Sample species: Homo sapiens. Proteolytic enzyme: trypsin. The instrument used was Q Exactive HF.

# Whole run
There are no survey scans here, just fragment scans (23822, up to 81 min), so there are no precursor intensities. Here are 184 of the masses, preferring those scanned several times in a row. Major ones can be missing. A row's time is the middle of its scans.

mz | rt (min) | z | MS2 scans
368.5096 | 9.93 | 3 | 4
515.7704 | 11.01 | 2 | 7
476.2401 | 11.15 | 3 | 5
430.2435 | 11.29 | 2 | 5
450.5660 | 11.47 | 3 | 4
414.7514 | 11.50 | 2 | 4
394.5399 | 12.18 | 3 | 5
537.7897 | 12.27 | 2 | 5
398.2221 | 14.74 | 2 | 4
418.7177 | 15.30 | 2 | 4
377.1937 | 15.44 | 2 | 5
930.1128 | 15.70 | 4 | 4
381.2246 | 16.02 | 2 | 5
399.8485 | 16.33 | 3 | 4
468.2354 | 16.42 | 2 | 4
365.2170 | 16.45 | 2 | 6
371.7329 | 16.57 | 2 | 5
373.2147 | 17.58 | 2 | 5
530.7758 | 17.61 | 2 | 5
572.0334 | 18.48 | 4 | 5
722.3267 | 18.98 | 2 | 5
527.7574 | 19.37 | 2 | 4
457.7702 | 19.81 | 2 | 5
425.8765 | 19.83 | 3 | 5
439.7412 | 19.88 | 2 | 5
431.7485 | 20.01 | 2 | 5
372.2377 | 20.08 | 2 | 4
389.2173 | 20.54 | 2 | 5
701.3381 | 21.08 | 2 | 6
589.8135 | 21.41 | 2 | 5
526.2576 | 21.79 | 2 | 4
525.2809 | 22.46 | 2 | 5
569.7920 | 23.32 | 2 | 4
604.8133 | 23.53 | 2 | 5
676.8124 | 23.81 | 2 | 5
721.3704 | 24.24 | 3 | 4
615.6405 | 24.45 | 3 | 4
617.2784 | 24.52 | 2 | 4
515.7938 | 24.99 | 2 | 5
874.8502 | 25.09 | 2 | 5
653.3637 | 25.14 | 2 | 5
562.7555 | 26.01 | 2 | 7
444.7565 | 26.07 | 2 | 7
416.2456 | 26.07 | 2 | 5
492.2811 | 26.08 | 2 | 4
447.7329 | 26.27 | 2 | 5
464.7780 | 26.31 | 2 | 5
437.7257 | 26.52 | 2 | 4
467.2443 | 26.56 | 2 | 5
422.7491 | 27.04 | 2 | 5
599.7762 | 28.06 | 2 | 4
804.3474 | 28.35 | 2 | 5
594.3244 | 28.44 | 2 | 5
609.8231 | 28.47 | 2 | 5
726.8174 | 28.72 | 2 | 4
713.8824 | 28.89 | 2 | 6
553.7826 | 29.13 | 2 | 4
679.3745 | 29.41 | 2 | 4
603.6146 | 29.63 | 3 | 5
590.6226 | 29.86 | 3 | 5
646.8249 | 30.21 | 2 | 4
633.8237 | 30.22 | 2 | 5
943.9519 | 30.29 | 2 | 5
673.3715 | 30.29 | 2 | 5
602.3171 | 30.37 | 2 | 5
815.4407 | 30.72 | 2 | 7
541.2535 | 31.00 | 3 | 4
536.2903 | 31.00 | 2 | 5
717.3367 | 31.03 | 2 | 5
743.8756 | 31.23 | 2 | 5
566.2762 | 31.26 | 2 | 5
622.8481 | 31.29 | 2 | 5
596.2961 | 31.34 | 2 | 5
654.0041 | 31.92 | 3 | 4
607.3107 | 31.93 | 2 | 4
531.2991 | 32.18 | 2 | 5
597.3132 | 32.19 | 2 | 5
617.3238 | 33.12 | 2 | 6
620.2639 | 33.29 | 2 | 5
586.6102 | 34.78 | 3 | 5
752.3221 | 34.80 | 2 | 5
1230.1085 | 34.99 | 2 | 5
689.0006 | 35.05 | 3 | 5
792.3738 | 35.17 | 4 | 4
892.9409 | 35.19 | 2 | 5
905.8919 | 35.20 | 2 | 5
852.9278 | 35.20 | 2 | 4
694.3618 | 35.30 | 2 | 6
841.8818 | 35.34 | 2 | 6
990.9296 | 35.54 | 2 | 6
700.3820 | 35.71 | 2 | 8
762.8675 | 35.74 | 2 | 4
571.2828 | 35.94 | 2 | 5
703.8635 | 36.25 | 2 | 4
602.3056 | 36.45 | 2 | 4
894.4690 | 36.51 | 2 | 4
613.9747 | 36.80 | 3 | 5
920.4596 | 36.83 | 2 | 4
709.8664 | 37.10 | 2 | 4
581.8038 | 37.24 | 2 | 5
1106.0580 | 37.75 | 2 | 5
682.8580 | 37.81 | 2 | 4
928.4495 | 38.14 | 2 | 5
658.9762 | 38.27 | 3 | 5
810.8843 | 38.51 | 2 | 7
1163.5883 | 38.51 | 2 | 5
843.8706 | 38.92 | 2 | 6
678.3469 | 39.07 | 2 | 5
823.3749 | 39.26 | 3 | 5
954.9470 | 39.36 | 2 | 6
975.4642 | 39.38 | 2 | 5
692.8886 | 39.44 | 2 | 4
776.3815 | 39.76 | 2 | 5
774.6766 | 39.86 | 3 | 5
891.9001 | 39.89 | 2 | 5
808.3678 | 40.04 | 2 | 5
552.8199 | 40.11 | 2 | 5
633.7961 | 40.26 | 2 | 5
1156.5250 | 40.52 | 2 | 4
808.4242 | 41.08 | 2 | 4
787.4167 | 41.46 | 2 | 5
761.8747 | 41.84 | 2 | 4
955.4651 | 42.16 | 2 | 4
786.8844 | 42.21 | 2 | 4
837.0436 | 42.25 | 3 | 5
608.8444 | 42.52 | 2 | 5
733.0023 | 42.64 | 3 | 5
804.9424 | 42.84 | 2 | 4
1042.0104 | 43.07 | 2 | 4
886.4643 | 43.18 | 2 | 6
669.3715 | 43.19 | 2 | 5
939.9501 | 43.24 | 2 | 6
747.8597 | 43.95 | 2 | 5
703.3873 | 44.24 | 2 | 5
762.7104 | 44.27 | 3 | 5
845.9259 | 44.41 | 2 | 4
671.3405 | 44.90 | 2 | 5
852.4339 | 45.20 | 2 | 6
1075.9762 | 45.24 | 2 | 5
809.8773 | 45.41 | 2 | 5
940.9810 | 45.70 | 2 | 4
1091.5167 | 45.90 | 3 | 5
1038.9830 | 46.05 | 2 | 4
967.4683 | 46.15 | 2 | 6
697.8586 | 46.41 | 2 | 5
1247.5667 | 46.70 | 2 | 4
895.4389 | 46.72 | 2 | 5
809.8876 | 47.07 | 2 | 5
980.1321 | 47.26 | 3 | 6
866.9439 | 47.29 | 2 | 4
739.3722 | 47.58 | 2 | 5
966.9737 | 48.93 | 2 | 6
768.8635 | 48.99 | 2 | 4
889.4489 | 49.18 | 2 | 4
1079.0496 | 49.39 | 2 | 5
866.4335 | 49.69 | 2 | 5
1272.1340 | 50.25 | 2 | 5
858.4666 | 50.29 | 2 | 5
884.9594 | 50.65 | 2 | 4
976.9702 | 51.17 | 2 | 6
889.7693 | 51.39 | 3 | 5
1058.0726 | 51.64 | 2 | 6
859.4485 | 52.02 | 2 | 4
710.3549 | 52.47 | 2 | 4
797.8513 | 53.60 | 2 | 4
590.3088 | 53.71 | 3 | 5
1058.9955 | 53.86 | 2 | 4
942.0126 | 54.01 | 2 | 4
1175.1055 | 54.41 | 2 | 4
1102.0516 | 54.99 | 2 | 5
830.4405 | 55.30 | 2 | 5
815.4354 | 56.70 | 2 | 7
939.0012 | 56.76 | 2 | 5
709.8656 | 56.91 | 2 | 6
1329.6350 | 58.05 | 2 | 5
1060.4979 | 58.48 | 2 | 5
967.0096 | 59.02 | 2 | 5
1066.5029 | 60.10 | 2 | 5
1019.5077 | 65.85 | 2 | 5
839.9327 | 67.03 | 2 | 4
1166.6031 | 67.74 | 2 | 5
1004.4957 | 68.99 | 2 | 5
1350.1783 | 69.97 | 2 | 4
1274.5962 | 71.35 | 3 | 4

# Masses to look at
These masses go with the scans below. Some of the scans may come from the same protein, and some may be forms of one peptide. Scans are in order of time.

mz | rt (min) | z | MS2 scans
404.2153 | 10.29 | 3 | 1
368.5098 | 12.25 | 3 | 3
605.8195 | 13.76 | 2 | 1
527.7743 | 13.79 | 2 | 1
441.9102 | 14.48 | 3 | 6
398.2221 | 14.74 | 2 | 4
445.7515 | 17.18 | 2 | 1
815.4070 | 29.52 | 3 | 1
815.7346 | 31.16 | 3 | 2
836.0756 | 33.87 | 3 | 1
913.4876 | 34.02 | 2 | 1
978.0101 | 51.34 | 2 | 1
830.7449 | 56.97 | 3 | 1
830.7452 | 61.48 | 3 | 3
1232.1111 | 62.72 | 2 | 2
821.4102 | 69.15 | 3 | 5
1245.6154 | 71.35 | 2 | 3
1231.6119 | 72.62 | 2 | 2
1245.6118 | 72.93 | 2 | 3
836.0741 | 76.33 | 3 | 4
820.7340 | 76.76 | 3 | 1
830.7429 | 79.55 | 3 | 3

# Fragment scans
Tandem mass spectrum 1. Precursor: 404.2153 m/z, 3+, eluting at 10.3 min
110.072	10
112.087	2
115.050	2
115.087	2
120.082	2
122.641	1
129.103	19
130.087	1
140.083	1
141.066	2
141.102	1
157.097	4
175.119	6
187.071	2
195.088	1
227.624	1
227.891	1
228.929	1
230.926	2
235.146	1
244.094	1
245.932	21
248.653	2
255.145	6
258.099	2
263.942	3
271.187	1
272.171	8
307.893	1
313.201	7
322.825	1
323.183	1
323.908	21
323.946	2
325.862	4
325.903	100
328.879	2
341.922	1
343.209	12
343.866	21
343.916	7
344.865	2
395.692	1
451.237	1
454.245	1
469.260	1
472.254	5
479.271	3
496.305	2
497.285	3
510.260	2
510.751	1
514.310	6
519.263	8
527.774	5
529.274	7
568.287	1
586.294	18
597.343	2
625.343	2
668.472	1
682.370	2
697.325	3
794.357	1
Annotated peaks: 129.103 a2, 586.294 y6, 343.209 y3, 519.263 y10-NH3²⁺, 272.171 y2, 529.274 y5, 313.201 b3, 175.119 y1, 255.145 y2-NH3, 472.254 y4, 527.774 y10²⁺, 157.097 b2, 479.271 b5-H2O, 497.285 b5, 697.325 y7-NH3, 112.087 imm. R-NH3, 682.370 b7, 597.343 a6, 625.343 b6, 244.094 internal GGE, 227.624 y4-H2O²⁺, 454.245 y4-H2O, 568.287 y6-H2O
Possible peptides:
1. GVRPSQGGEAPR [99%]
Protein: Fibronectin (FN1, P02751)

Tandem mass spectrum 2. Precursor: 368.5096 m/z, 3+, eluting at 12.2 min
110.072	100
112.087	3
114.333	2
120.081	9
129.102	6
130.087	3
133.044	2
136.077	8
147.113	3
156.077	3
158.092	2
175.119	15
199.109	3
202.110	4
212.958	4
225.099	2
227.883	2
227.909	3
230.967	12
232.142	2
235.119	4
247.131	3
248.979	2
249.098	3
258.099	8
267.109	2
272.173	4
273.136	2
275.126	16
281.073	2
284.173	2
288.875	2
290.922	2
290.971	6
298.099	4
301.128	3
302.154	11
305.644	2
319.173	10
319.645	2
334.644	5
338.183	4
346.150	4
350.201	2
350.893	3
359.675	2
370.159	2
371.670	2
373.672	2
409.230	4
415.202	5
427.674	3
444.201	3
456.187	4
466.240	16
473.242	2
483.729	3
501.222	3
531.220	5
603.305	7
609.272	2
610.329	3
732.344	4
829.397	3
Annotated peaks: 110.072 imm. H, 466.240 y4, 275.126 b2, 175.119 y1, 302.154 y5²⁺, 319.173 y3, 120.081 imm. F, 603.305 y5, 415.202 y7²⁺, 732.344 y6, 235.119 internal HP, 829.397 y7, 501.222 b4, 247.131 a2, 249.098 internal EH-H2O, 483.729 y8²⁺, 112.087 imm. R-NH3, 319.645 b5²⁺, 158.092 y1-NH3, 232.142 y2, 267.109 internal EH
Possible peptides:
1. HHPEHFSGR [99%]
Protein: Fibronectin (FN1, P02751)

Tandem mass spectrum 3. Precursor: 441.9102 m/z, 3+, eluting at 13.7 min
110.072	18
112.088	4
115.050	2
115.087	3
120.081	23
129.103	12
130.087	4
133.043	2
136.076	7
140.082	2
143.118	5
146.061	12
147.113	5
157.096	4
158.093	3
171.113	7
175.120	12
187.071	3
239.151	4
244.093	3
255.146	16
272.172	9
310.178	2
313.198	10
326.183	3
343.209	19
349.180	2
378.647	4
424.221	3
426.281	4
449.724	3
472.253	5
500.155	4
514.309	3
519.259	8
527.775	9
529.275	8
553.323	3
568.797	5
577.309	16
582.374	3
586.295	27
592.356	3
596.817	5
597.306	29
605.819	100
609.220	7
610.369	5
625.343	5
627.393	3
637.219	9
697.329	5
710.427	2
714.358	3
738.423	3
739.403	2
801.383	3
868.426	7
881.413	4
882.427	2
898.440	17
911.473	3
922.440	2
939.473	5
Compared with scan 1, this peptide measures about 113.08 Da heavier. Recurring here: that scan's y1, y2, y3, y4, y5, y6 and y10²⁺. Moved by the same mass: scan 1's b3 to 426.281 (b4 here), b5 to 610.369 (b6 here), b6 to 738.423 (b7 here).
Annotated peaks: 605.819 y12²⁺, 597.306 y12-NH3²⁺, 586.295 y6, 343.209 y3, 898.440 y9, 577.309 y11²⁺, 255.146 y2-NH3, 129.103 internal GV-CO, 175.120 y1, 313.198 internal GVR, 527.775 y10²⁺, 272.172 y2, 519.259 y10-NH3²⁺, 529.275 y5, 171.113 b2, 143.118 a2, 610.369 b6, 568.797 y11-NH3²⁺, 472.253 y4, 697.329 y7-NH3, 596.817 y12-H2O²⁺, 112.088 imm. R-NH3, 157.096 internal GV, 881.413 y9-NH3, 426.281 b4, 592.356 b6-H2O, 801.383 y8, 738.423 b7, 158.093 y1-NH3, 582.374 a6, 326.183 y3-NH3, 187.071 internal GE, 449.724 y9²⁺, 244.093 internal GGE, 714.358 y7, 115.050 internal GG
Possible peptides:
1. LGVRPSQGGEAPR [99%]
Protein: Fibronectin (FN1, P02751)

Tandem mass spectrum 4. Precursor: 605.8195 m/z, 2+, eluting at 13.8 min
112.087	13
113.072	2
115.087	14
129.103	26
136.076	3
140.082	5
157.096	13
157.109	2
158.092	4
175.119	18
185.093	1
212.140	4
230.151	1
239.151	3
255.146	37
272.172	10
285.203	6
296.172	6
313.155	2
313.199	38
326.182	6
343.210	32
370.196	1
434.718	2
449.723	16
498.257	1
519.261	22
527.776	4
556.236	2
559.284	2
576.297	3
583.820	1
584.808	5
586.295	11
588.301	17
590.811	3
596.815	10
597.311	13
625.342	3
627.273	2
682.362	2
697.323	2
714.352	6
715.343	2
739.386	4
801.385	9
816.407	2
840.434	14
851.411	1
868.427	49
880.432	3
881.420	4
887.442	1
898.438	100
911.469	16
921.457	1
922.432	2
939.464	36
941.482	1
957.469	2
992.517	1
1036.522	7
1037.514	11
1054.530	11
The same neutral mass as scan 1, at another charge, but 3 min later. Shared peaks include scan 1's b3, b6, b7, y1, y2, y3, y6 and y10²⁺.
Annotated peaks: 898.438 y9, 868.427 b9, 313.199 b3, 255.146 y2-NH3, 939.464 b10, 343.210 y3, 129.103 a2, 519.261 y10-NH3²⁺, 175.119 y1, 449.723 y9²⁺, 911.469 a10, 840.434 a9, 157.096 b2, 597.311 precursor-NH3²⁺, 112.087 imm. R-NH3, 1054.530 y10, 586.295 y6, 1037.514 y10-NH3, 272.172 y2, 596.815 precursor-H2O²⁺, 801.385 y8, 1036.522 b11, 285.203 a3, 296.172 b3-NH3, 714.352 y7, 326.182 y3-NH3, 739.386 b8, 158.092 y1-NH3, 527.776 y10²⁺, 625.342 b6, 880.432 y9-H2O, 157.109 y1-H2O, 434.718 b9²⁺, 922.432 b10-NH3, 682.362 b7, 697.323 y7-NH3, 556.236 internal PSQGGE, 370.196 b8²⁺, 921.457 b10-H2O, 185.093 internal PS
Possible peptides:
1. GVRPSQGGEAPR [99%]
Protein: Fibronectin (FN1, P02751)

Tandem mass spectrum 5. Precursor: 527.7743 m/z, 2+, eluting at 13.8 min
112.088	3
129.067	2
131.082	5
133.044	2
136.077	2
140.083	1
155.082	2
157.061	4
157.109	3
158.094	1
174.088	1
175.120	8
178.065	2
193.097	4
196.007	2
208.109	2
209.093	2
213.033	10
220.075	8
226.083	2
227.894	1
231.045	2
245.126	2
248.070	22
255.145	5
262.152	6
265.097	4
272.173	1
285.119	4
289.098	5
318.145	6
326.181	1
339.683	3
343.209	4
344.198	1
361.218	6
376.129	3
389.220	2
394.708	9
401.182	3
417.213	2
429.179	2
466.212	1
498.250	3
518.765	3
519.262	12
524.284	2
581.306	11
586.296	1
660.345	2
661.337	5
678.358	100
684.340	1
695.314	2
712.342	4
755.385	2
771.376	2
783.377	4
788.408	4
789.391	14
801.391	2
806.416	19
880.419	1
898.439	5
Compared with scan 1, this peptide measures about 156.09 Da lighter. Shared peaks include scan 1's y1, y2, y3 and y6.
Annotated peaks: 519.262 precursor-NH3²⁺, 175.120 y1, 898.439 y9, 255.145 y2-NH3, 712.342 b7, 783.377 b8, 343.209 y3, 157.109 y1-H2O, 518.765 precursor-H2O²⁺, 112.088 imm. R-NH3, 801.391 y8, 755.385 a8, 695.314 b7-NH3, 158.094 y1-NH3, 586.296 y6, 880.419 b9, 326.181 y3-NH3, 684.340 a7, 272.173 y2
Possible peptides:
1. RPSQGGEAPR [90%]
Protein: Fibronectin (FN1, P02751)

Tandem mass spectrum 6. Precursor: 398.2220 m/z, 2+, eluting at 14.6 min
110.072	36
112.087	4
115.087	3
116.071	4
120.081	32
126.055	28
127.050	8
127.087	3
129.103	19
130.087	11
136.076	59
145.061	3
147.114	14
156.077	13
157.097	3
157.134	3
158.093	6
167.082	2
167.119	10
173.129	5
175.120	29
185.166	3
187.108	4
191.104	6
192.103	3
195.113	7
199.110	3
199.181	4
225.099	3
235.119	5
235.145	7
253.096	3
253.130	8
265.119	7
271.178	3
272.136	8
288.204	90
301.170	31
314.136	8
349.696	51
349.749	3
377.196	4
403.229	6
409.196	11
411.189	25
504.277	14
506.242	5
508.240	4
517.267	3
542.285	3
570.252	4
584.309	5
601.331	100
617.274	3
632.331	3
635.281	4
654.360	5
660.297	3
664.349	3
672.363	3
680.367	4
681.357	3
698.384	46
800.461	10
Annotated peaks: 601.331 y5, 288.204 y2, 349.696 y6²⁺, 698.384 y6, 301.170 y5²⁺, 175.120 y1, 411.189 internal PPTD, 504.277 y4, 167.119 a2, 314.136 internal PTD, 195.113 b2, 403.229 y3, 158.093 y1-NH3, 584.309 y5-NH3, 112.087 imm. R-NH3, 508.240 b5, 680.367 y6-H2O, 199.110 internal PT, 681.357 y6-NH3, 271.178 y2-NH3
Possible peptides:
1. PPPTDLR [99%]
Protein: Fibronectin (FN1, P02751)

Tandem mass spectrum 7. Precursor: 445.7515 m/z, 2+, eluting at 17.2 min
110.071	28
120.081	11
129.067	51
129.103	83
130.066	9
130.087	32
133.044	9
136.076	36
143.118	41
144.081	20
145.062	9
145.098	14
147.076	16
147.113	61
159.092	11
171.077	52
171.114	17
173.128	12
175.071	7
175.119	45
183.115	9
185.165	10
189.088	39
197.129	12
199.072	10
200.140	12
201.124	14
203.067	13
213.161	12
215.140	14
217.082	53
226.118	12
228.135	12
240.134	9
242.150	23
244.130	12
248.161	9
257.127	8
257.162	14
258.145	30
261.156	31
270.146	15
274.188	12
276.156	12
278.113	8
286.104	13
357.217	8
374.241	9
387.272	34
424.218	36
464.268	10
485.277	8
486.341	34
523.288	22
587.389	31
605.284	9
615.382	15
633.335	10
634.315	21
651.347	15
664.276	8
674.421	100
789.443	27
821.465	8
Annotated peaks: 674.421 y6, 217.082 b2, 175.119 y1, 189.088 a2, 387.272 y3, 486.341 y4, 587.389 y5, 789.443 y7, 257.162 y2-NH3, 286.104 b3-H2O, 274.188 y2, 199.072 b2-H2O
Possible peptides:
1. TDSTVLVR [99%]
Protein: Fibronectin (FN1, P02751)

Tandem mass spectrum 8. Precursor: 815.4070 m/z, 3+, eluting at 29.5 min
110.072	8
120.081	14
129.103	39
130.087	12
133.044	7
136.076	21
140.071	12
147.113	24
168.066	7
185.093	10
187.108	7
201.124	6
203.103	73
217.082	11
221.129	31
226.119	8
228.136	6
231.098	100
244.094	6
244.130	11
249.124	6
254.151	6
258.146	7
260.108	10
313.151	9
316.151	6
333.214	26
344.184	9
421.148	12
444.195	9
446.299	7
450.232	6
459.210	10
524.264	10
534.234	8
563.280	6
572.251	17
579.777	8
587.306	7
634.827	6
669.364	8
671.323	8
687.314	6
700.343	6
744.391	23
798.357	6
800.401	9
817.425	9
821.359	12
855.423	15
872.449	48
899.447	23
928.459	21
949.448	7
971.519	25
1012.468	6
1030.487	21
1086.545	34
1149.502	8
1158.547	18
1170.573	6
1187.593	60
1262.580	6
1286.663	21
Annotated peaks: 231.098 b2, 203.103 a2, 1187.593 y11, 872.449 y8, 129.103 y1-H2O, 1086.545 y10, 333.214 y3, 971.519 y9, 147.113 y1, 744.391 y7, 899.447 b8, 1286.663 y12, 1030.487 b9, 1158.547 b10, 572.251 internal PSQMQ, 855.423 y8-NH3, 130.087 y1-NH3, 217.082 internal TD, 244.130 internal DK, 459.210 b4, 185.093 internal PS, 260.108 internal QM, 444.195 internal PSQM, 313.151 internal PSQ, 344.184 b3, 579.777 b10²⁺, 671.323 b12-NH3²⁺, 187.108 internal SV, 587.306 b5, 446.299 y4, 316.151 internal VTD, 228.136 internal QV, 1170.573 y11-NH3, 450.232 b8²⁺, 634.827 y12-H2O²⁺, 201.124 internal VT
Possible peptides:
1. TEIDKPSQMQVTDVQD(-18.01)NSISVK [70%]
2. TEIDKPSQMQVTDVQDNS(-18.01)ISVK [20%]
Too few site-determining ions to place the modification firmly.
Protein: Fibronectin (FN1, P02751)

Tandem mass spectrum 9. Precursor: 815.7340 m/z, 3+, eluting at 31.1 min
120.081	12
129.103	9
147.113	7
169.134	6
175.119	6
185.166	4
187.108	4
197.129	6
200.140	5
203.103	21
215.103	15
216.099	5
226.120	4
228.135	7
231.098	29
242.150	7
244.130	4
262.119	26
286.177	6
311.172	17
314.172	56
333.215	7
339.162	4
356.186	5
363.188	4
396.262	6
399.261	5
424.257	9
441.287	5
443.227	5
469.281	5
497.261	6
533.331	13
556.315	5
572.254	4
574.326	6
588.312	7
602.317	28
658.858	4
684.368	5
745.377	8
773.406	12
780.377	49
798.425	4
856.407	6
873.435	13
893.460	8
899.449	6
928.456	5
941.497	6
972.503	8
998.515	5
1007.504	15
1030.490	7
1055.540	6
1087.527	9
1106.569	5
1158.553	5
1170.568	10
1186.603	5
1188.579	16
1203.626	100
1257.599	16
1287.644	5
Annotated peaks: 231.098 b2, 203.103 a2, 1188.579 y11, 533.331 y5, 873.435 y8, 1170.568 y11-H2O, 129.103 y1-H2O, 1087.527 y10, 745.377 y7, 972.503 y9, 333.215 y3, 147.113 y1, 1030.490 b9, 899.449 b8, 856.407 y8-NH3, 1287.644 y12, 1158.553 b10, 572.254 internal PSQMQ
Possible peptides:
1. TEIDKPSQMQVTDVQDN(-17.03)SISVK [70%]
Protein: Fibronectin (FN1, P02751), if the peptide is right

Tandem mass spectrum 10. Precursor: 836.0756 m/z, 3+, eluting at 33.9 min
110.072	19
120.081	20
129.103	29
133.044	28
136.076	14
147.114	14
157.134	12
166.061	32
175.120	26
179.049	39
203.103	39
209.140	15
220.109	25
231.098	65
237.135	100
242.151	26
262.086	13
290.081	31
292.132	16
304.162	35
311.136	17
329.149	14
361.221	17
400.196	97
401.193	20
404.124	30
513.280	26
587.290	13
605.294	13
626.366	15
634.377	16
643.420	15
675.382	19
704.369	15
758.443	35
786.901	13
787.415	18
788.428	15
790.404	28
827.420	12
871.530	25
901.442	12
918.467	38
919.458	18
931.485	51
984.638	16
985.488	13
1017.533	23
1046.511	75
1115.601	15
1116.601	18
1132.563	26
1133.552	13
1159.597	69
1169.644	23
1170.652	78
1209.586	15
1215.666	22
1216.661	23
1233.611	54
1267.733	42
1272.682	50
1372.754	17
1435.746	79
Annotated peaks: 231.098 b2, 1233.611 y11, 203.103 a2, 918.467 y8, 129.103 y1-H2O, 790.404 y7, 1132.563 y10, 1017.533 y9, 675.382 y6, 147.114 y1, 901.442 y8-NH3
Possible peptides:
1. TEIDKPSQM(+15.99)QVTDVQDNSIS(+27.99)VK [30%]
2. TEIDKPSQM(+15.99)QVTDVQDNS(+27.99)ISVK [10%]
Too few site-determining ions to place the modification firmly.
Protein: Fibronectin (FN1, P02751), if the peptide is right

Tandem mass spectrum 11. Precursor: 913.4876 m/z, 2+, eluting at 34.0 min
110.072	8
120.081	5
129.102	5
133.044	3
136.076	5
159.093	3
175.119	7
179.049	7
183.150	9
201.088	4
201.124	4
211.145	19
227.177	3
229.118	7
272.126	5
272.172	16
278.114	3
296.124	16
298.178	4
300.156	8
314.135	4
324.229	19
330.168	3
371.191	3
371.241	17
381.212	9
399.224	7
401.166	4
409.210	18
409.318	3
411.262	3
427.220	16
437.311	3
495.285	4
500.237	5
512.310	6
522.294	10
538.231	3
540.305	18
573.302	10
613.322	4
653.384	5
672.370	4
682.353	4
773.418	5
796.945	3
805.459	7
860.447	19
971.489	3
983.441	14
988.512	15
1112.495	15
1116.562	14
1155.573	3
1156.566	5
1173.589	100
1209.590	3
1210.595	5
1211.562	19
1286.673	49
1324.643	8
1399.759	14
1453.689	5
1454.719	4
Annotated peaks: 1173.589 y11, 1286.673 y12, 324.229 internal PLL, 211.145 internal PL, 860.447 y8, 409.210 b4-H2O, 540.305 b5, 371.241 y3, 427.220 b4, 296.124 b3-H2O, 272.172 y2, 988.512 y9, 1116.562 y10, 1399.759 y13, 573.302 y5, 522.294 b5-H2O, 183.150 internal PL-CO, 175.119 y1, 399.224 a4, 805.459 y15²⁺, 512.310 a5, 773.418 y7, 653.384 b6, 1156.566 y11-NH3, 314.135 b3, 672.370 y6, 201.124 internal TV, 298.178 internal SPL, 971.489 y9-NH3, 1155.573 y11-H2O, 437.311 internal PLLI, 796.945 y15-NH3²⁺, 411.262 internal SPLL, 227.177 internal LL
Possible peptides:
1. ESPLLIGQQSTVSDVPR [99%]
Protein: Fibronectin (FN1, P02751)

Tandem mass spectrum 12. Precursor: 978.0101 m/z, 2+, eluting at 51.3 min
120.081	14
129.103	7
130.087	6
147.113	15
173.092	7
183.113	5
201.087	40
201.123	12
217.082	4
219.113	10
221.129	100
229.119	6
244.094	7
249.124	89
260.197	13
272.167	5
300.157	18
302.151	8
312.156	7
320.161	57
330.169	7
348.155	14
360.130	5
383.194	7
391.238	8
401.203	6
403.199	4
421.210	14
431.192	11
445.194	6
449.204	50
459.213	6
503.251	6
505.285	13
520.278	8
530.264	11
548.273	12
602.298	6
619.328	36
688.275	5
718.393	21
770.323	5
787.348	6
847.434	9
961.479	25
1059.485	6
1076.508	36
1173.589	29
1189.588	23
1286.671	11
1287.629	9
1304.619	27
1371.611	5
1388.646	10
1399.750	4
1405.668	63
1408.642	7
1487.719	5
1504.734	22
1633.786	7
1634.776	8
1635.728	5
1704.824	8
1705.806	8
Compared with scan 11, the neutral mass is about 129.04 Da heavier. Shared peaks include scan 11's y2, y11, y12 and y13.
Annotated peaks: 1173.589 y11, 1286.671 y12, 272.167 y2, 1399.750 y13
Possible peptides:
1. EESPLLIGQQSTVSDVPR [60%]
Protein: Fibronectin (FN1, P02751), if the peptide is right
Probable co-eluting peptide: TFAEVTDLDNEVNNMLK (2+), giving 147.113 y1, 249.124 b2, 260.197 y2, 320.161 b3, 391.238 y3, 449.204 b4, 548.273 b5, 619.328 y5, 718.393 y6, 847.434 y7, 961.479 y8, 1076.508 y9, 1189.588 y10, 1304.619 y11, 1405.668 y12, 1504.734 y13

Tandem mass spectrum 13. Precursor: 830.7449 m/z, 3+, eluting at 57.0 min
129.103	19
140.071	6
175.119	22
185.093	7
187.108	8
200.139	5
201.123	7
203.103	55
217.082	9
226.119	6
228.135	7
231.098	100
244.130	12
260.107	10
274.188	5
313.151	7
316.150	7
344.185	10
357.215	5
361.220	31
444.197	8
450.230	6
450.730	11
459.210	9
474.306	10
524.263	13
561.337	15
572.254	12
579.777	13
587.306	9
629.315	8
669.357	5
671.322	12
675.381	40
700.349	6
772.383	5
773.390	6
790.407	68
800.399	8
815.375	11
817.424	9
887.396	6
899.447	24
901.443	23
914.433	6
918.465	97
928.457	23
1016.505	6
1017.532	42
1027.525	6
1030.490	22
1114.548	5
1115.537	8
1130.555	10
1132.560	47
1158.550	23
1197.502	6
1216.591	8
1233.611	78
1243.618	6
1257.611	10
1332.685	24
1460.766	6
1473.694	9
Annotated peaks: 231.098 b2, 918.465 y8, 1233.611 y11, 790.407 y7, 203.103 a2, 1132.560 y10, 1017.532 y9, 675.381 y6, 1332.685 y12, 899.447 b8, 901.443 y8-NH3, 1158.550 b10, 1030.490 b9, 129.103 y1-H2O, 579.777 b10²⁺, 244.130 internal DK, 671.322 b12-NH3²⁺, 572.254 internal PSQMQ, 450.730 y8-H2O²⁺, 344.185 b3, 260.107 internal QM, 1130.555 y20²⁺, 1257.611 b11, 1473.694 b13, 459.210 b4, 217.082 internal TD, 587.306 b5, 1115.537 y10-NH3, 1216.591 y11-NH3, 629.315 b11²⁺, 187.108 internal SV, 228.135 internal QV, 313.151 internal PSQ, 316.150 internal VTD, 201.123 internal VT, 185.093 internal PS, 1016.505 y18²⁺, 450.230 b8²⁺, 772.383 y7-H2O, 357.215 internal IDK, 200.139 internal QV-CO, 1114.548 y10-H2O
Possible peptides:
1. TEIDKPSQMQVTDVQDNS(+27.99)ISVK [45%]
2. TEIDKPSQMQVTDVQDNSIS(+27.99)VK [40%]
Too few site-determining ions to place the modification firmly.
Protein: Fibronectin (FN1, P02751)

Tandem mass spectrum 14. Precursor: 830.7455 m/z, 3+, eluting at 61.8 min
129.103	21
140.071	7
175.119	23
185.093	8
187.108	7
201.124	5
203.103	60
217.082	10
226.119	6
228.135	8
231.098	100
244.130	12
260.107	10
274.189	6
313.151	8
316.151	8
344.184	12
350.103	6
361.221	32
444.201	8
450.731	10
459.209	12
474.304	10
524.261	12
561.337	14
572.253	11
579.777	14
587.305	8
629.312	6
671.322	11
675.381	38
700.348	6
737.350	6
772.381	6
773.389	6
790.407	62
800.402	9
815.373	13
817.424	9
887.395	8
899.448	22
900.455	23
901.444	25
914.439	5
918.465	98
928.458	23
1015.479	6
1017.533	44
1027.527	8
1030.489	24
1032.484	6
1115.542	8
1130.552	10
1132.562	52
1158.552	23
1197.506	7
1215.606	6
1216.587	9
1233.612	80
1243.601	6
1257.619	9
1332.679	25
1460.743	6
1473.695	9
Annotated peaks: 231.098 b2, 918.465 y8, 1233.612 y11, 790.407 y7, 203.103 a2, 1132.562 y10, 1017.533 y9, 1332.679 y12, 901.444 y8-NH3, 1030.489 b9, 900.455 y8-H2O, 1158.552 b10, 899.448 b8, 129.103 y1-H2O, 579.777 b10²⁺, 244.130 internal DK, 459.209 b4, 344.184 b3, 572.253 internal PSQMQ, 671.322 b12-NH3²⁺, 1130.552 y20²⁺, 217.082 internal TD, 260.107 internal QM, 450.731 y8-H2O²⁺, 1473.695 b13, 1257.619 b11, 1216.587 y11-NH3, 1115.542 y10-NH3, 185.093 internal PS, 587.305 b5, 313.151 internal PSQ, 316.151 internal VTD, 228.135 internal QV, 187.108 internal SV, 1460.743 y13, 629.312 b11²⁺, 1215.606 y11-H2O, 773.389 y7-H2O isotope, 772.381 y7-H2O, 737.350 b13²⁺, 201.124 internal VT
Possible peptides:
1. TEIDKPSQMQVTDVQDNS(+27.99)ISVK [45%]
2. TEIDKPSQMQVTDVQDNSIS(+27.99)VK [40%]
Too few site-determining ions to place the modification firmly.
Protein: Fibronectin (FN1, P02751)

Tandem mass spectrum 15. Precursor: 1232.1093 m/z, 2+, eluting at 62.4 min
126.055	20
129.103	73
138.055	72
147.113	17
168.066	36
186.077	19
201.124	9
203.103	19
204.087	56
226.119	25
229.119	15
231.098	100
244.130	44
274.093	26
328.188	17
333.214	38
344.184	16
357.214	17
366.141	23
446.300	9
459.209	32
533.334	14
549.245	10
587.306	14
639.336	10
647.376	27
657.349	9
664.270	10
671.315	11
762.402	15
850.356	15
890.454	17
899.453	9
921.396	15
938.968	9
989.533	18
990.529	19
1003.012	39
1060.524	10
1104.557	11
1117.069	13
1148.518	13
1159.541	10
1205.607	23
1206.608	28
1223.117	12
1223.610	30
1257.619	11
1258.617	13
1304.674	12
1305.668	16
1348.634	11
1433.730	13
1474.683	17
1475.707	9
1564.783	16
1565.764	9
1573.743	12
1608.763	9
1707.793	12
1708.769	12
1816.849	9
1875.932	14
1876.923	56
Annotated peaks: 231.098 b2, 129.103 y1-H2O, 1876.923 y17, 244.130 internal DK, 1003.012 y18²⁺, 333.214 y3, 459.209 b4, 1223.610 precursor-NH3²⁺, 1206.608 y11 isotope, 647.376 y6, 1205.607 y11, 203.103 a2, 990.529 y9 isotope, 989.533 y9, 357.214 internal IDK, 890.454 y8, 147.113 y1, 1474.683 b13, 1564.783 y14, 344.184 b3, 1305.668 y12 isotope, 229.119 internal ID, 762.402 y7, 587.306 b5, 533.334 y5, 1258.617 b11, 1433.730 y13, 1117.069 y20²⁺, 1223.117 precursor-H2O²⁺, 1573.743 b14, 1304.674 y12, 671.315 b12-H2O²⁺, 1104.557 y10, 1060.524 y19²⁺, 1159.541 b10, 938.968 y17²⁺, 1816.849 b16, 899.453 b8, 446.300 y4, 201.124 internal VT
Possible peptides:
1. TEIDKPSQMQ(+0.98)VTDVQDNSISVK [90%]
Protein: Fibronectin (FN1, P02751)

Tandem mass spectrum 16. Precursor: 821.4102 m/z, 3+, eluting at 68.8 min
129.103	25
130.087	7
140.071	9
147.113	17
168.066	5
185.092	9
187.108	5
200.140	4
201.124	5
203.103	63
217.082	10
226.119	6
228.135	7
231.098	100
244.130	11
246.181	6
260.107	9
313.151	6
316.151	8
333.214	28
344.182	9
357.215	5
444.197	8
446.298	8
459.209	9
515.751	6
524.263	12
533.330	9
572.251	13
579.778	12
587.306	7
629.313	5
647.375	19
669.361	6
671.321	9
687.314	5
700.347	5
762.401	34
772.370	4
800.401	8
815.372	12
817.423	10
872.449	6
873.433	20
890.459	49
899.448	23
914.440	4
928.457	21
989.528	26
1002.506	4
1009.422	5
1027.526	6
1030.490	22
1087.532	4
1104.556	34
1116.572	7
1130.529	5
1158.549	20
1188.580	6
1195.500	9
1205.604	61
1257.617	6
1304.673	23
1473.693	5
Compared with scan 15, this peptide measures about 1.00 Da lighter. Recurring here: scan 15's y5, y6, y7, y8, y9, y10, y11 and y12. Moved by the same mass, divided by the ion's charge: scan 15's b10 to 1158.549, b11 to 1257.617, b13 to 1473.693, y18²⁺ to 1002.506, y20²⁺ to 1116.572.
Annotated peaks: 231.098 b2, 203.103 a2, 1205.604 y11, 890.459 y8, 1104.556 y10, 762.401 y7, 333.214 y3, 989.528 y9, 129.103 y1-H2O, 1304.673 y12, 899.448 b8, 1030.490 b9, 1158.549 b10, 873.433 y8-NH3, 647.375 y6, 147.113 y1, 572.251 internal PSQMQ, 579.778 b10²⁺, 244.130 internal DK, 217.082 internal TD, 459.209 b4, 260.107 internal QM, 344.182 b3, 533.330 y5, 671.321 b12-NH3²⁺, 185.092 internal PS, 316.151 internal VTD, 446.298 y4, 130.087 y1-NH3, 1116.572 y20²⁺, 228.135 internal QV, 587.306 b5, 313.151 internal PSQ, 1188.580 y11-NH3, 246.181 y2, 872.449 y8-H2O, 1257.617 b11, 515.751 b9²⁺, 187.108 internal SV, 201.124 internal VT, 629.313 b11²⁺, 1473.693 b13, 357.215 internal IDK, 200.140 internal QV-CO, 1087.532 y10-NH3, 1002.506 y18²⁺
Possible peptides:
1. TEIDKPSQMQVTDVQDNSISVK [99%]
Protein: Fibronectin (FN1, P02751)

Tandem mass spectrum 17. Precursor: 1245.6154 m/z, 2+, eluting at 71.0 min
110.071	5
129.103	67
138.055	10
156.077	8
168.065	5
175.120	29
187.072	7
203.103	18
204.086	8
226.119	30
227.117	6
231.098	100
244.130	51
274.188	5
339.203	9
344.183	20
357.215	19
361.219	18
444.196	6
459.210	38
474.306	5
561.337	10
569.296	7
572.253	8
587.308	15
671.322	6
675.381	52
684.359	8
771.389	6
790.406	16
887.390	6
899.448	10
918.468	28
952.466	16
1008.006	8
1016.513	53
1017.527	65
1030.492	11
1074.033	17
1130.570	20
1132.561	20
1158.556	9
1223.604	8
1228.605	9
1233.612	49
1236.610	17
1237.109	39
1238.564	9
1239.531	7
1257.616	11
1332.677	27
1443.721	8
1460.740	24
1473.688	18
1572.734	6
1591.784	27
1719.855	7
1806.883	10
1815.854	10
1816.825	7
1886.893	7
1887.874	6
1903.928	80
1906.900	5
Compared with scan 16, the neutral mass is about 28.01 Da heavier. The peaks in common include that scan's b3, b4, b5, b8, b9, b10, b11 and b13. Shifted by that mass: that scan's y5 to 561.337, y6 to 675.381, y7 to 790.406, y8 to 918.468, y9 to 1017.527.
Annotated peaks: 231.098 b2, 1903.928 y17, 129.103 y1-H2O, 1017.527 y9, 1016.513 y18²⁺, 675.381 y6, 244.130 internal DK, 1233.612 y11, 1237.109 precursor-NH3²⁺, 459.210 b4, 918.468 y8, 1591.784 y14, 1332.677 y12, 1460.740 y13, 344.183 b3, 1132.561 y10, 1130.570 y20²⁺, 357.215 internal IDK, 203.103 a2, 1473.688 b13, 1074.033 y19²⁺, 1236.610 precursor-H2O²⁺, 790.406 y7, 952.466 y17²⁺, 587.308 b5, 1257.616 b11, 1030.492 b9, 899.448 b8, 561.337 y5, 1815.854 b16, 1806.883 y16, 1158.556 b10, 684.359 b6, 1443.721 y13-NH3, 572.253 internal PSQMQ, 1008.006 y18-NH3²⁺, 1886.893 y17-NH3, 1719.855 y15, 569.296 b5-H2O, 444.196 internal PSQM, 771.389 b7, 1572.734 b14, 671.322 b12-NH3²⁺
Possible peptides:
1. TEIDKPSQMQVTDVQDNSIS(+27.99)VK [65%]
2. TEIDKPSQMQVTDVQDNS(+27.99)ISVK [25%]
Too few site-determining ions to place the modification firmly.
Protein: Fibronectin (FN1, P02751)

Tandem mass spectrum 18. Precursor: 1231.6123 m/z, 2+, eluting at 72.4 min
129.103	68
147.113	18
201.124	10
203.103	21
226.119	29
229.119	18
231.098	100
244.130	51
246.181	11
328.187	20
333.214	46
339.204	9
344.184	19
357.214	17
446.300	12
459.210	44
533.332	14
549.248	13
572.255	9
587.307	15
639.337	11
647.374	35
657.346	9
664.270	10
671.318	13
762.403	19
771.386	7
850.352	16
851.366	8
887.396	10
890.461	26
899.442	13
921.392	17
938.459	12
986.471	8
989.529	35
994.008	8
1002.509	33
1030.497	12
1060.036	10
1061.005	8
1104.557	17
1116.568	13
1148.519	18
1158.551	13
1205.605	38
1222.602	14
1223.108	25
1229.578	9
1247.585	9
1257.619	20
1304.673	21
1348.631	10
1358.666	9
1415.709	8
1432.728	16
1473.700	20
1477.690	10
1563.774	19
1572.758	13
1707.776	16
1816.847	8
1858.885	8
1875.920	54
The same neutral mass as scan 16, at another charge, but 4 min later. The peaks in common include scan 16's y7, y8, y9, y10, y11, y12, y18²⁺ and y20²⁺.
Annotated peaks: 231.098 b2, 129.103 y1-H2O, 1875.920 y17, 244.130 internal DK, 333.214 y3, 459.210 b4, 1205.605 y11, 989.529 y9, 647.374 y6, 1002.509 y18²⁺, 890.461 y8, 1223.108 precursor-NH3²⁺, 203.103 a2, 1304.673 y12, 1257.619 b11, 1473.700 b13, 762.403 y7, 344.184 b3, 1563.774 y14, 147.113 y1, 229.119 internal ID, 357.214 internal IDK, 1104.557 y10, 1432.728 y13, 587.307 b5, 1222.602 precursor-H2O²⁺, 533.332 y5, 1116.568 y20²⁺, 671.318 b12-NH3²⁺, 1158.551 b10, 899.442 b8, 1572.758 b14, 1030.497 b9, 446.300 y4, 938.459 y17²⁺, 246.181 y2, 201.124 internal VT, 572.255 internal PSQMQ, 1358.666 b12, 1858.885 y17-NH3, 1415.709 y13-NH3, 771.386 b7
Possible peptides:
1. TEIDKPSQMQVTDVQDNSISVK [99%]
Protein: Fibronectin (FN1, P02751)

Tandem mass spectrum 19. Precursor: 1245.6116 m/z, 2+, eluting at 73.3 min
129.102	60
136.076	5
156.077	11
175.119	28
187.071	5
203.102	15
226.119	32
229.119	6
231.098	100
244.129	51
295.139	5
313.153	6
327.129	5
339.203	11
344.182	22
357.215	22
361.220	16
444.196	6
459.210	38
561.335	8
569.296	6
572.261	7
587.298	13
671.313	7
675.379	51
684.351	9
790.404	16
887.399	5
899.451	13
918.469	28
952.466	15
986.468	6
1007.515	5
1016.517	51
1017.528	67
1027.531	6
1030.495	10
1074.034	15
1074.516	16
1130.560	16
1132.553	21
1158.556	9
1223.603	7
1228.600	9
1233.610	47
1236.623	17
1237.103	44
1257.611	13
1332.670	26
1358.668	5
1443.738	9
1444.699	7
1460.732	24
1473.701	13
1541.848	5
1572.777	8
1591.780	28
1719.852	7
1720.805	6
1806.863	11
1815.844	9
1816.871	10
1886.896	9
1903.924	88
Annotated peaks: 231.098 b2, 1903.924 y17, 1017.528 y9, 129.102 y1-H2O, 1016.517 y18²⁺, 244.129 internal DK, 675.379 y6, 1233.610 y11, 1237.103 precursor-NH3²⁺, 459.210 b4, 918.469 y8, 1591.780 y14, 1332.670 y12, 1460.732 y13, 344.182 b3, 357.215 internal IDK, 1132.553 y10, 1236.623 precursor-H2O²⁺, 790.404 y7, 1130.560 y20²⁺, 952.466 y17²⁺, 1074.034 y19²⁺, 203.102 a2, 1473.701 b13, 1257.611 b11, 587.298 b5, 899.451 b8, 1806.863 y16, 1030.495 b9, 1158.556 b10, 684.351 b6, 1886.896 y17-NH3, 1815.844 b16, 561.335 y5, 1572.777 b14, 1719.852 y15, 671.313 b12-NH3²⁺, 313.153 internal PSQ, 229.119 internal ID, 444.196 internal PSQM, 569.296 b5-H2O, 1358.668 b12, 295.139 internal PSQ-H2O, 1007.515 y18-H2O²⁺
Possible peptides:
1. TEIDKPSQMQVTDVQDNS(+27.99)ISVK [45%]
2. TEIDKPSQMQVTDVQDNSIS(+27.99)VK [40%]
Too few site-determining ions to place the modification firmly.
Protein: Fibronectin (FN1, P02751)

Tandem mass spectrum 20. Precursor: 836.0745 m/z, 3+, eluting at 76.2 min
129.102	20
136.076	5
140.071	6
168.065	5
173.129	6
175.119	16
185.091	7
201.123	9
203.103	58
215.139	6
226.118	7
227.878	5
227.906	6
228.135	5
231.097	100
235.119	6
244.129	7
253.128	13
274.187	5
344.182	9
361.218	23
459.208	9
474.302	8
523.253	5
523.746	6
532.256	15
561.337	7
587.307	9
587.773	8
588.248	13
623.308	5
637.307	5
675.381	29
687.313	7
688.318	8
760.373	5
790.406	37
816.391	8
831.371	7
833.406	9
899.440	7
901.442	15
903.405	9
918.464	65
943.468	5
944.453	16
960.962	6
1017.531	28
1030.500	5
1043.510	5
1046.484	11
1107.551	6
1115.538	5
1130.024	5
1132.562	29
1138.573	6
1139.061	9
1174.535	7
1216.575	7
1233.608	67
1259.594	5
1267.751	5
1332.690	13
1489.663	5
Against scan 18, this peptide measures about 43.99 Da heavier. Recurring here: that scan's b2, b3, b4, b5 and b8. Shifted by that mass, divided by the ion's charge: that scan's y20²⁺ to 1138.573.
Annotated peaks: 231.097 b2, 1233.608 y11, 918.464 y8, 203.103 a2, 790.406 y7, 675.381 y6, 1132.562 y10, 1017.531 y9, 129.102 y1-H2O, 901.442 y8-NH3, 588.248 internal PSQM(+15.99)Q, 1332.690 y12, 1046.484 b9, 344.182 b3, 201.123 internal VT, 903.405 y16-NH3²⁺, 459.208 b4, 587.307 b5, 587.773 b10²⁺, 1174.535 b10, 687.313 internal PSQM(+15.99)QV, 899.440 b8, 185.091 internal PS, 1216.575 y11-NH3, 244.129 internal DK, 523.746 b9²⁺, 1138.573 y20²⁺, 173.129 internal VT-CO, 1489.663 b13, 1115.538 y10-NH3, 228.135 internal QV, 637.307 b11²⁺, 1130.024 y20-NH3²⁺
Possible peptides:
1. TEIDKPSQM(+15.99)QVTDVQDNSIS(+27.99)VK [65%]
2. TEIDKPSQM(+15.99)QVTDVQDNS(+27.99)ISVK [20%]
Too few site-determining ions to place the modification firmly.
Protein: Fibronectin (FN1, P02751)

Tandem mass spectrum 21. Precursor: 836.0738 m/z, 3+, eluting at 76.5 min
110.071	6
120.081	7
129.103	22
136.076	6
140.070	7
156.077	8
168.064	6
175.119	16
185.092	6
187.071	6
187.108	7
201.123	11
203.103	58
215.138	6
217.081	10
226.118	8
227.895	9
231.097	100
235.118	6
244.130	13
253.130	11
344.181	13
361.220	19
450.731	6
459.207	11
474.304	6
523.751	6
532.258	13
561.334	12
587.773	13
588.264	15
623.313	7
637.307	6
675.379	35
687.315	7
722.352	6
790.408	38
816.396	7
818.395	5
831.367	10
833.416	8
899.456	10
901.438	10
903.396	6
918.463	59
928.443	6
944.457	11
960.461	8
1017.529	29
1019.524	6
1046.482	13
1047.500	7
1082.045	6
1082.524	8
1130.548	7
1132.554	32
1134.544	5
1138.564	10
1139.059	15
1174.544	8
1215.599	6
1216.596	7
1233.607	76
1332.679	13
Relative to scan 18, the neutral mass is about 43.99 Da heavier. The peaks in common include scan 18's b2, b3, b4 and b8. Moved by the same mass, divided by the ion's charge: that scan's y17²⁺ to 960.461, y20²⁺ to 1138.564.
Annotated peaks: 231.097 b2, 1233.607 y11, 918.463 y8, 203.103 a2, 790.408 y7, 675.379 y6, 1132.554 y10, 1017.529 y9, 129.103 y1-H2O, 1139.059 y20²⁺ isotope, 587.773 b10²⁺, 244.130 internal DK, 1046.482 b9, 344.181 b3, 1332.679 y12, 561.334 y5, 201.123 internal VT, 459.207 b4, 217.081 internal TD, 901.438 y8-NH3, 899.456 b8, 1138.564 y20²⁺, 1174.544 b10, 960.461 y17²⁺, 687.315 internal PSQM(+15.99)QV, 1216.596 y11-NH3, 474.304 y4, 185.092 internal PS, 523.751 b9²⁺, 1215.599 y11-H2O, 450.731 y8-H2O²⁺, 722.352 y13-NH3²⁺, 637.307 b11²⁺
Possible peptides:
1. TEIDKPSQM(+15.99)QVTDVQDNSIS(+27.99)VK [65%]
2. TEIDKPSQM(+15.99)QVTDVQDNS(+27.99)ISVK [20%]
Too few site-determining ions to place the modification firmly.
Protein: Fibronectin (FN1, P02751)

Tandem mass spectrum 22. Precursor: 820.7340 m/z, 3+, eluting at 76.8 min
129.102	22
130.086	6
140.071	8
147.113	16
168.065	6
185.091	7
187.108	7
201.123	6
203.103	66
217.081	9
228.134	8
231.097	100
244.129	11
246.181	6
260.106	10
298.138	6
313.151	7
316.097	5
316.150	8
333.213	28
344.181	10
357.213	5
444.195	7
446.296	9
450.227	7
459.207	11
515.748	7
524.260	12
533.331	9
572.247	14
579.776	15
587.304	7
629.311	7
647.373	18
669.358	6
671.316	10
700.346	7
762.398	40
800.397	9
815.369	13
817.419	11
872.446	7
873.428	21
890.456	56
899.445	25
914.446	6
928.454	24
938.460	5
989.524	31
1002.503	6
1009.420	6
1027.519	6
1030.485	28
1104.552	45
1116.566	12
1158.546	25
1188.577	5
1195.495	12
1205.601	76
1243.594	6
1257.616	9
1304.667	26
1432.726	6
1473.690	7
Annotated peaks: none made
Possible peptides: unknown

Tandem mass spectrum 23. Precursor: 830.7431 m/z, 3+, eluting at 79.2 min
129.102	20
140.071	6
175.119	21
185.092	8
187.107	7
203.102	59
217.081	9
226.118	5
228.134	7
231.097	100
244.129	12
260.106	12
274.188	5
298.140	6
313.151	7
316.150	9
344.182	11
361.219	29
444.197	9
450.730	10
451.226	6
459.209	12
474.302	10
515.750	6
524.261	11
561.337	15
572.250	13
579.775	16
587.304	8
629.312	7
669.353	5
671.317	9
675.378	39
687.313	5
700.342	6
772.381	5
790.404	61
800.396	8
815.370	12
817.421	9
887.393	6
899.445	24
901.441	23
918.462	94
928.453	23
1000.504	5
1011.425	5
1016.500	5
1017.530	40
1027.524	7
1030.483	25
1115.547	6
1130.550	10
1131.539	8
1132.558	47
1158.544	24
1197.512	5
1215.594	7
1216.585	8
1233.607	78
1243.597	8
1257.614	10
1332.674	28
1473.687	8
Compared with scan 18, this peptide measures about 28.00 Da heavier. The peaks in common include that scan's b3, b4, b5, b8, b9, b10, b11 and b13. Moved by the same mass: scan 18's y6 to 675.378, y7 to 790.404, y8 to 918.462, y9 to 1017.530, y10 to 1132.558.
Annotated peaks: 231.097 b2, 918.462 y8, 1233.607 y11, 790.404 y7, 203.102 a2, 1132.558 y10, 1017.530 y9, 675.378 y6, 1332.674 y12, 1030.483 b9, 1158.544 b10, 899.445 b8, 901.441 y8-NH3, 129.102 y1-H2O, 579.775 b10²⁺, 572.250 internal PSQMQ, 244.129 internal DK, 260.106 internal QM, 459.209 b4, 344.182 b3, 1130.550 y20²⁺, 1257.614 b11, 450.730 y8-H2O²⁺, 316.150 internal VTD, 671.317 b12-NH3²⁺, 217.081 internal TD, 1216.585 y11-NH3, 587.304 b5, 185.092 internal PS, 1473.687 b13, 629.312 b11²⁺, 228.134 internal QV, 313.151 internal PSQ, 1215.594 y11-H2O, 298.140 internal VTD-H2O, 515.750 b9²⁺, 1000.504 y9-NH3, 772.381 y7-H2O, 1016.500 y18²⁺
Possible peptides:
1. TEIDKPSQMQVTDVQDNSIS(+27.99)VK [60%]
2. TEIDKPSQMQVTDVQDNS(+27.99)ISVK [25%]
Too few site-determining ions to place the modification firmly.
Protein: Fibronectin (FN1, P02751)

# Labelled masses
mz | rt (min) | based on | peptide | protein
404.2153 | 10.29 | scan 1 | GVRPSQGGEAPR | FN1
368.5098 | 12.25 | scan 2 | HHPEHFSGR | FN1
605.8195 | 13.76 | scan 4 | GVRPSQGGEAPR | FN1
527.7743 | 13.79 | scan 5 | RPSQGGEAPR | FN1
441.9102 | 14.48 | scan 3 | LGVRPSQGGEAPR | FN1
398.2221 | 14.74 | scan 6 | PPPTDLR | FN1
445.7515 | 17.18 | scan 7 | TDSTVLVR | FN1
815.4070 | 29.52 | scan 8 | TEIDKPSQMQVTDVQD(-18.01)NSISVK (site uncertain) | FN1
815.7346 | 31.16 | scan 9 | TEIDKPSQMQVTDVQDN(-17.03)SISVK (uncertain) | FN1, if the peptide is right
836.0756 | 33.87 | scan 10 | TEIDKPSQM(+15.99)QVTDVQDNSIS(+27.99)VK (only a guess) | FN1, if the peptide is right
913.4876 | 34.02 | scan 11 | ESPLLIGQQSTVSDVPR | FN1
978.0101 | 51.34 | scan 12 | EESPLLIGQQSTVSDVPR (uncertain) | FN1, if the peptide is right
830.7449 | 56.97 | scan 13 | TEIDKPSQMQVTDVQDNS(+27.99)ISVK (site uncertain) | FN1
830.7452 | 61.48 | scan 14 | TEIDKPSQMQVTDVQDNS(+27.99)ISVK (site uncertain) | FN1
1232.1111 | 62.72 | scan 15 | TEIDKPSQMQ(+0.98)VTDVQDNSISVK | FN1
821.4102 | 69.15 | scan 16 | TEIDKPSQMQVTDVQDNSISVK | FN1
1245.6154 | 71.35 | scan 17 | TEIDKPSQMQVTDVQDNSIS(+27.99)VK (site uncertain) | FN1
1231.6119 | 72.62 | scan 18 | TEIDKPSQMQVTDVQDNSISVK | FN1
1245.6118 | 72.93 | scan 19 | TEIDKPSQMQVTDVQDNS(+27.99)ISVK (site uncertain) | FN1
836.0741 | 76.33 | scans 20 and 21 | TEIDKPSQM(+15.99)QVTDVQDNSIS(+27.99)VK (site uncertain) | FN1
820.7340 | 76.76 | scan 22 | not assigned | -
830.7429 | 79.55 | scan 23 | TEIDKPSQMQVTDVQDNSIS(+27.99)VK (site uncertain) | FN1

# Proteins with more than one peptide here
- Scans 1, 2, 3, 4, 5, 6, 7, 8, 11, 13, 14, 15, 16, 17, 18, 19, 20, 21 and 23: 8 peptides of Fibronectin (FN1, P02751). These scans cover residues 1009-1016, 1117-1129, 1359-1365, 1483-1491, 1527-1543 and 1631-1652 of its 2477 residues. Scans 9, 10 and 12 may belong here too.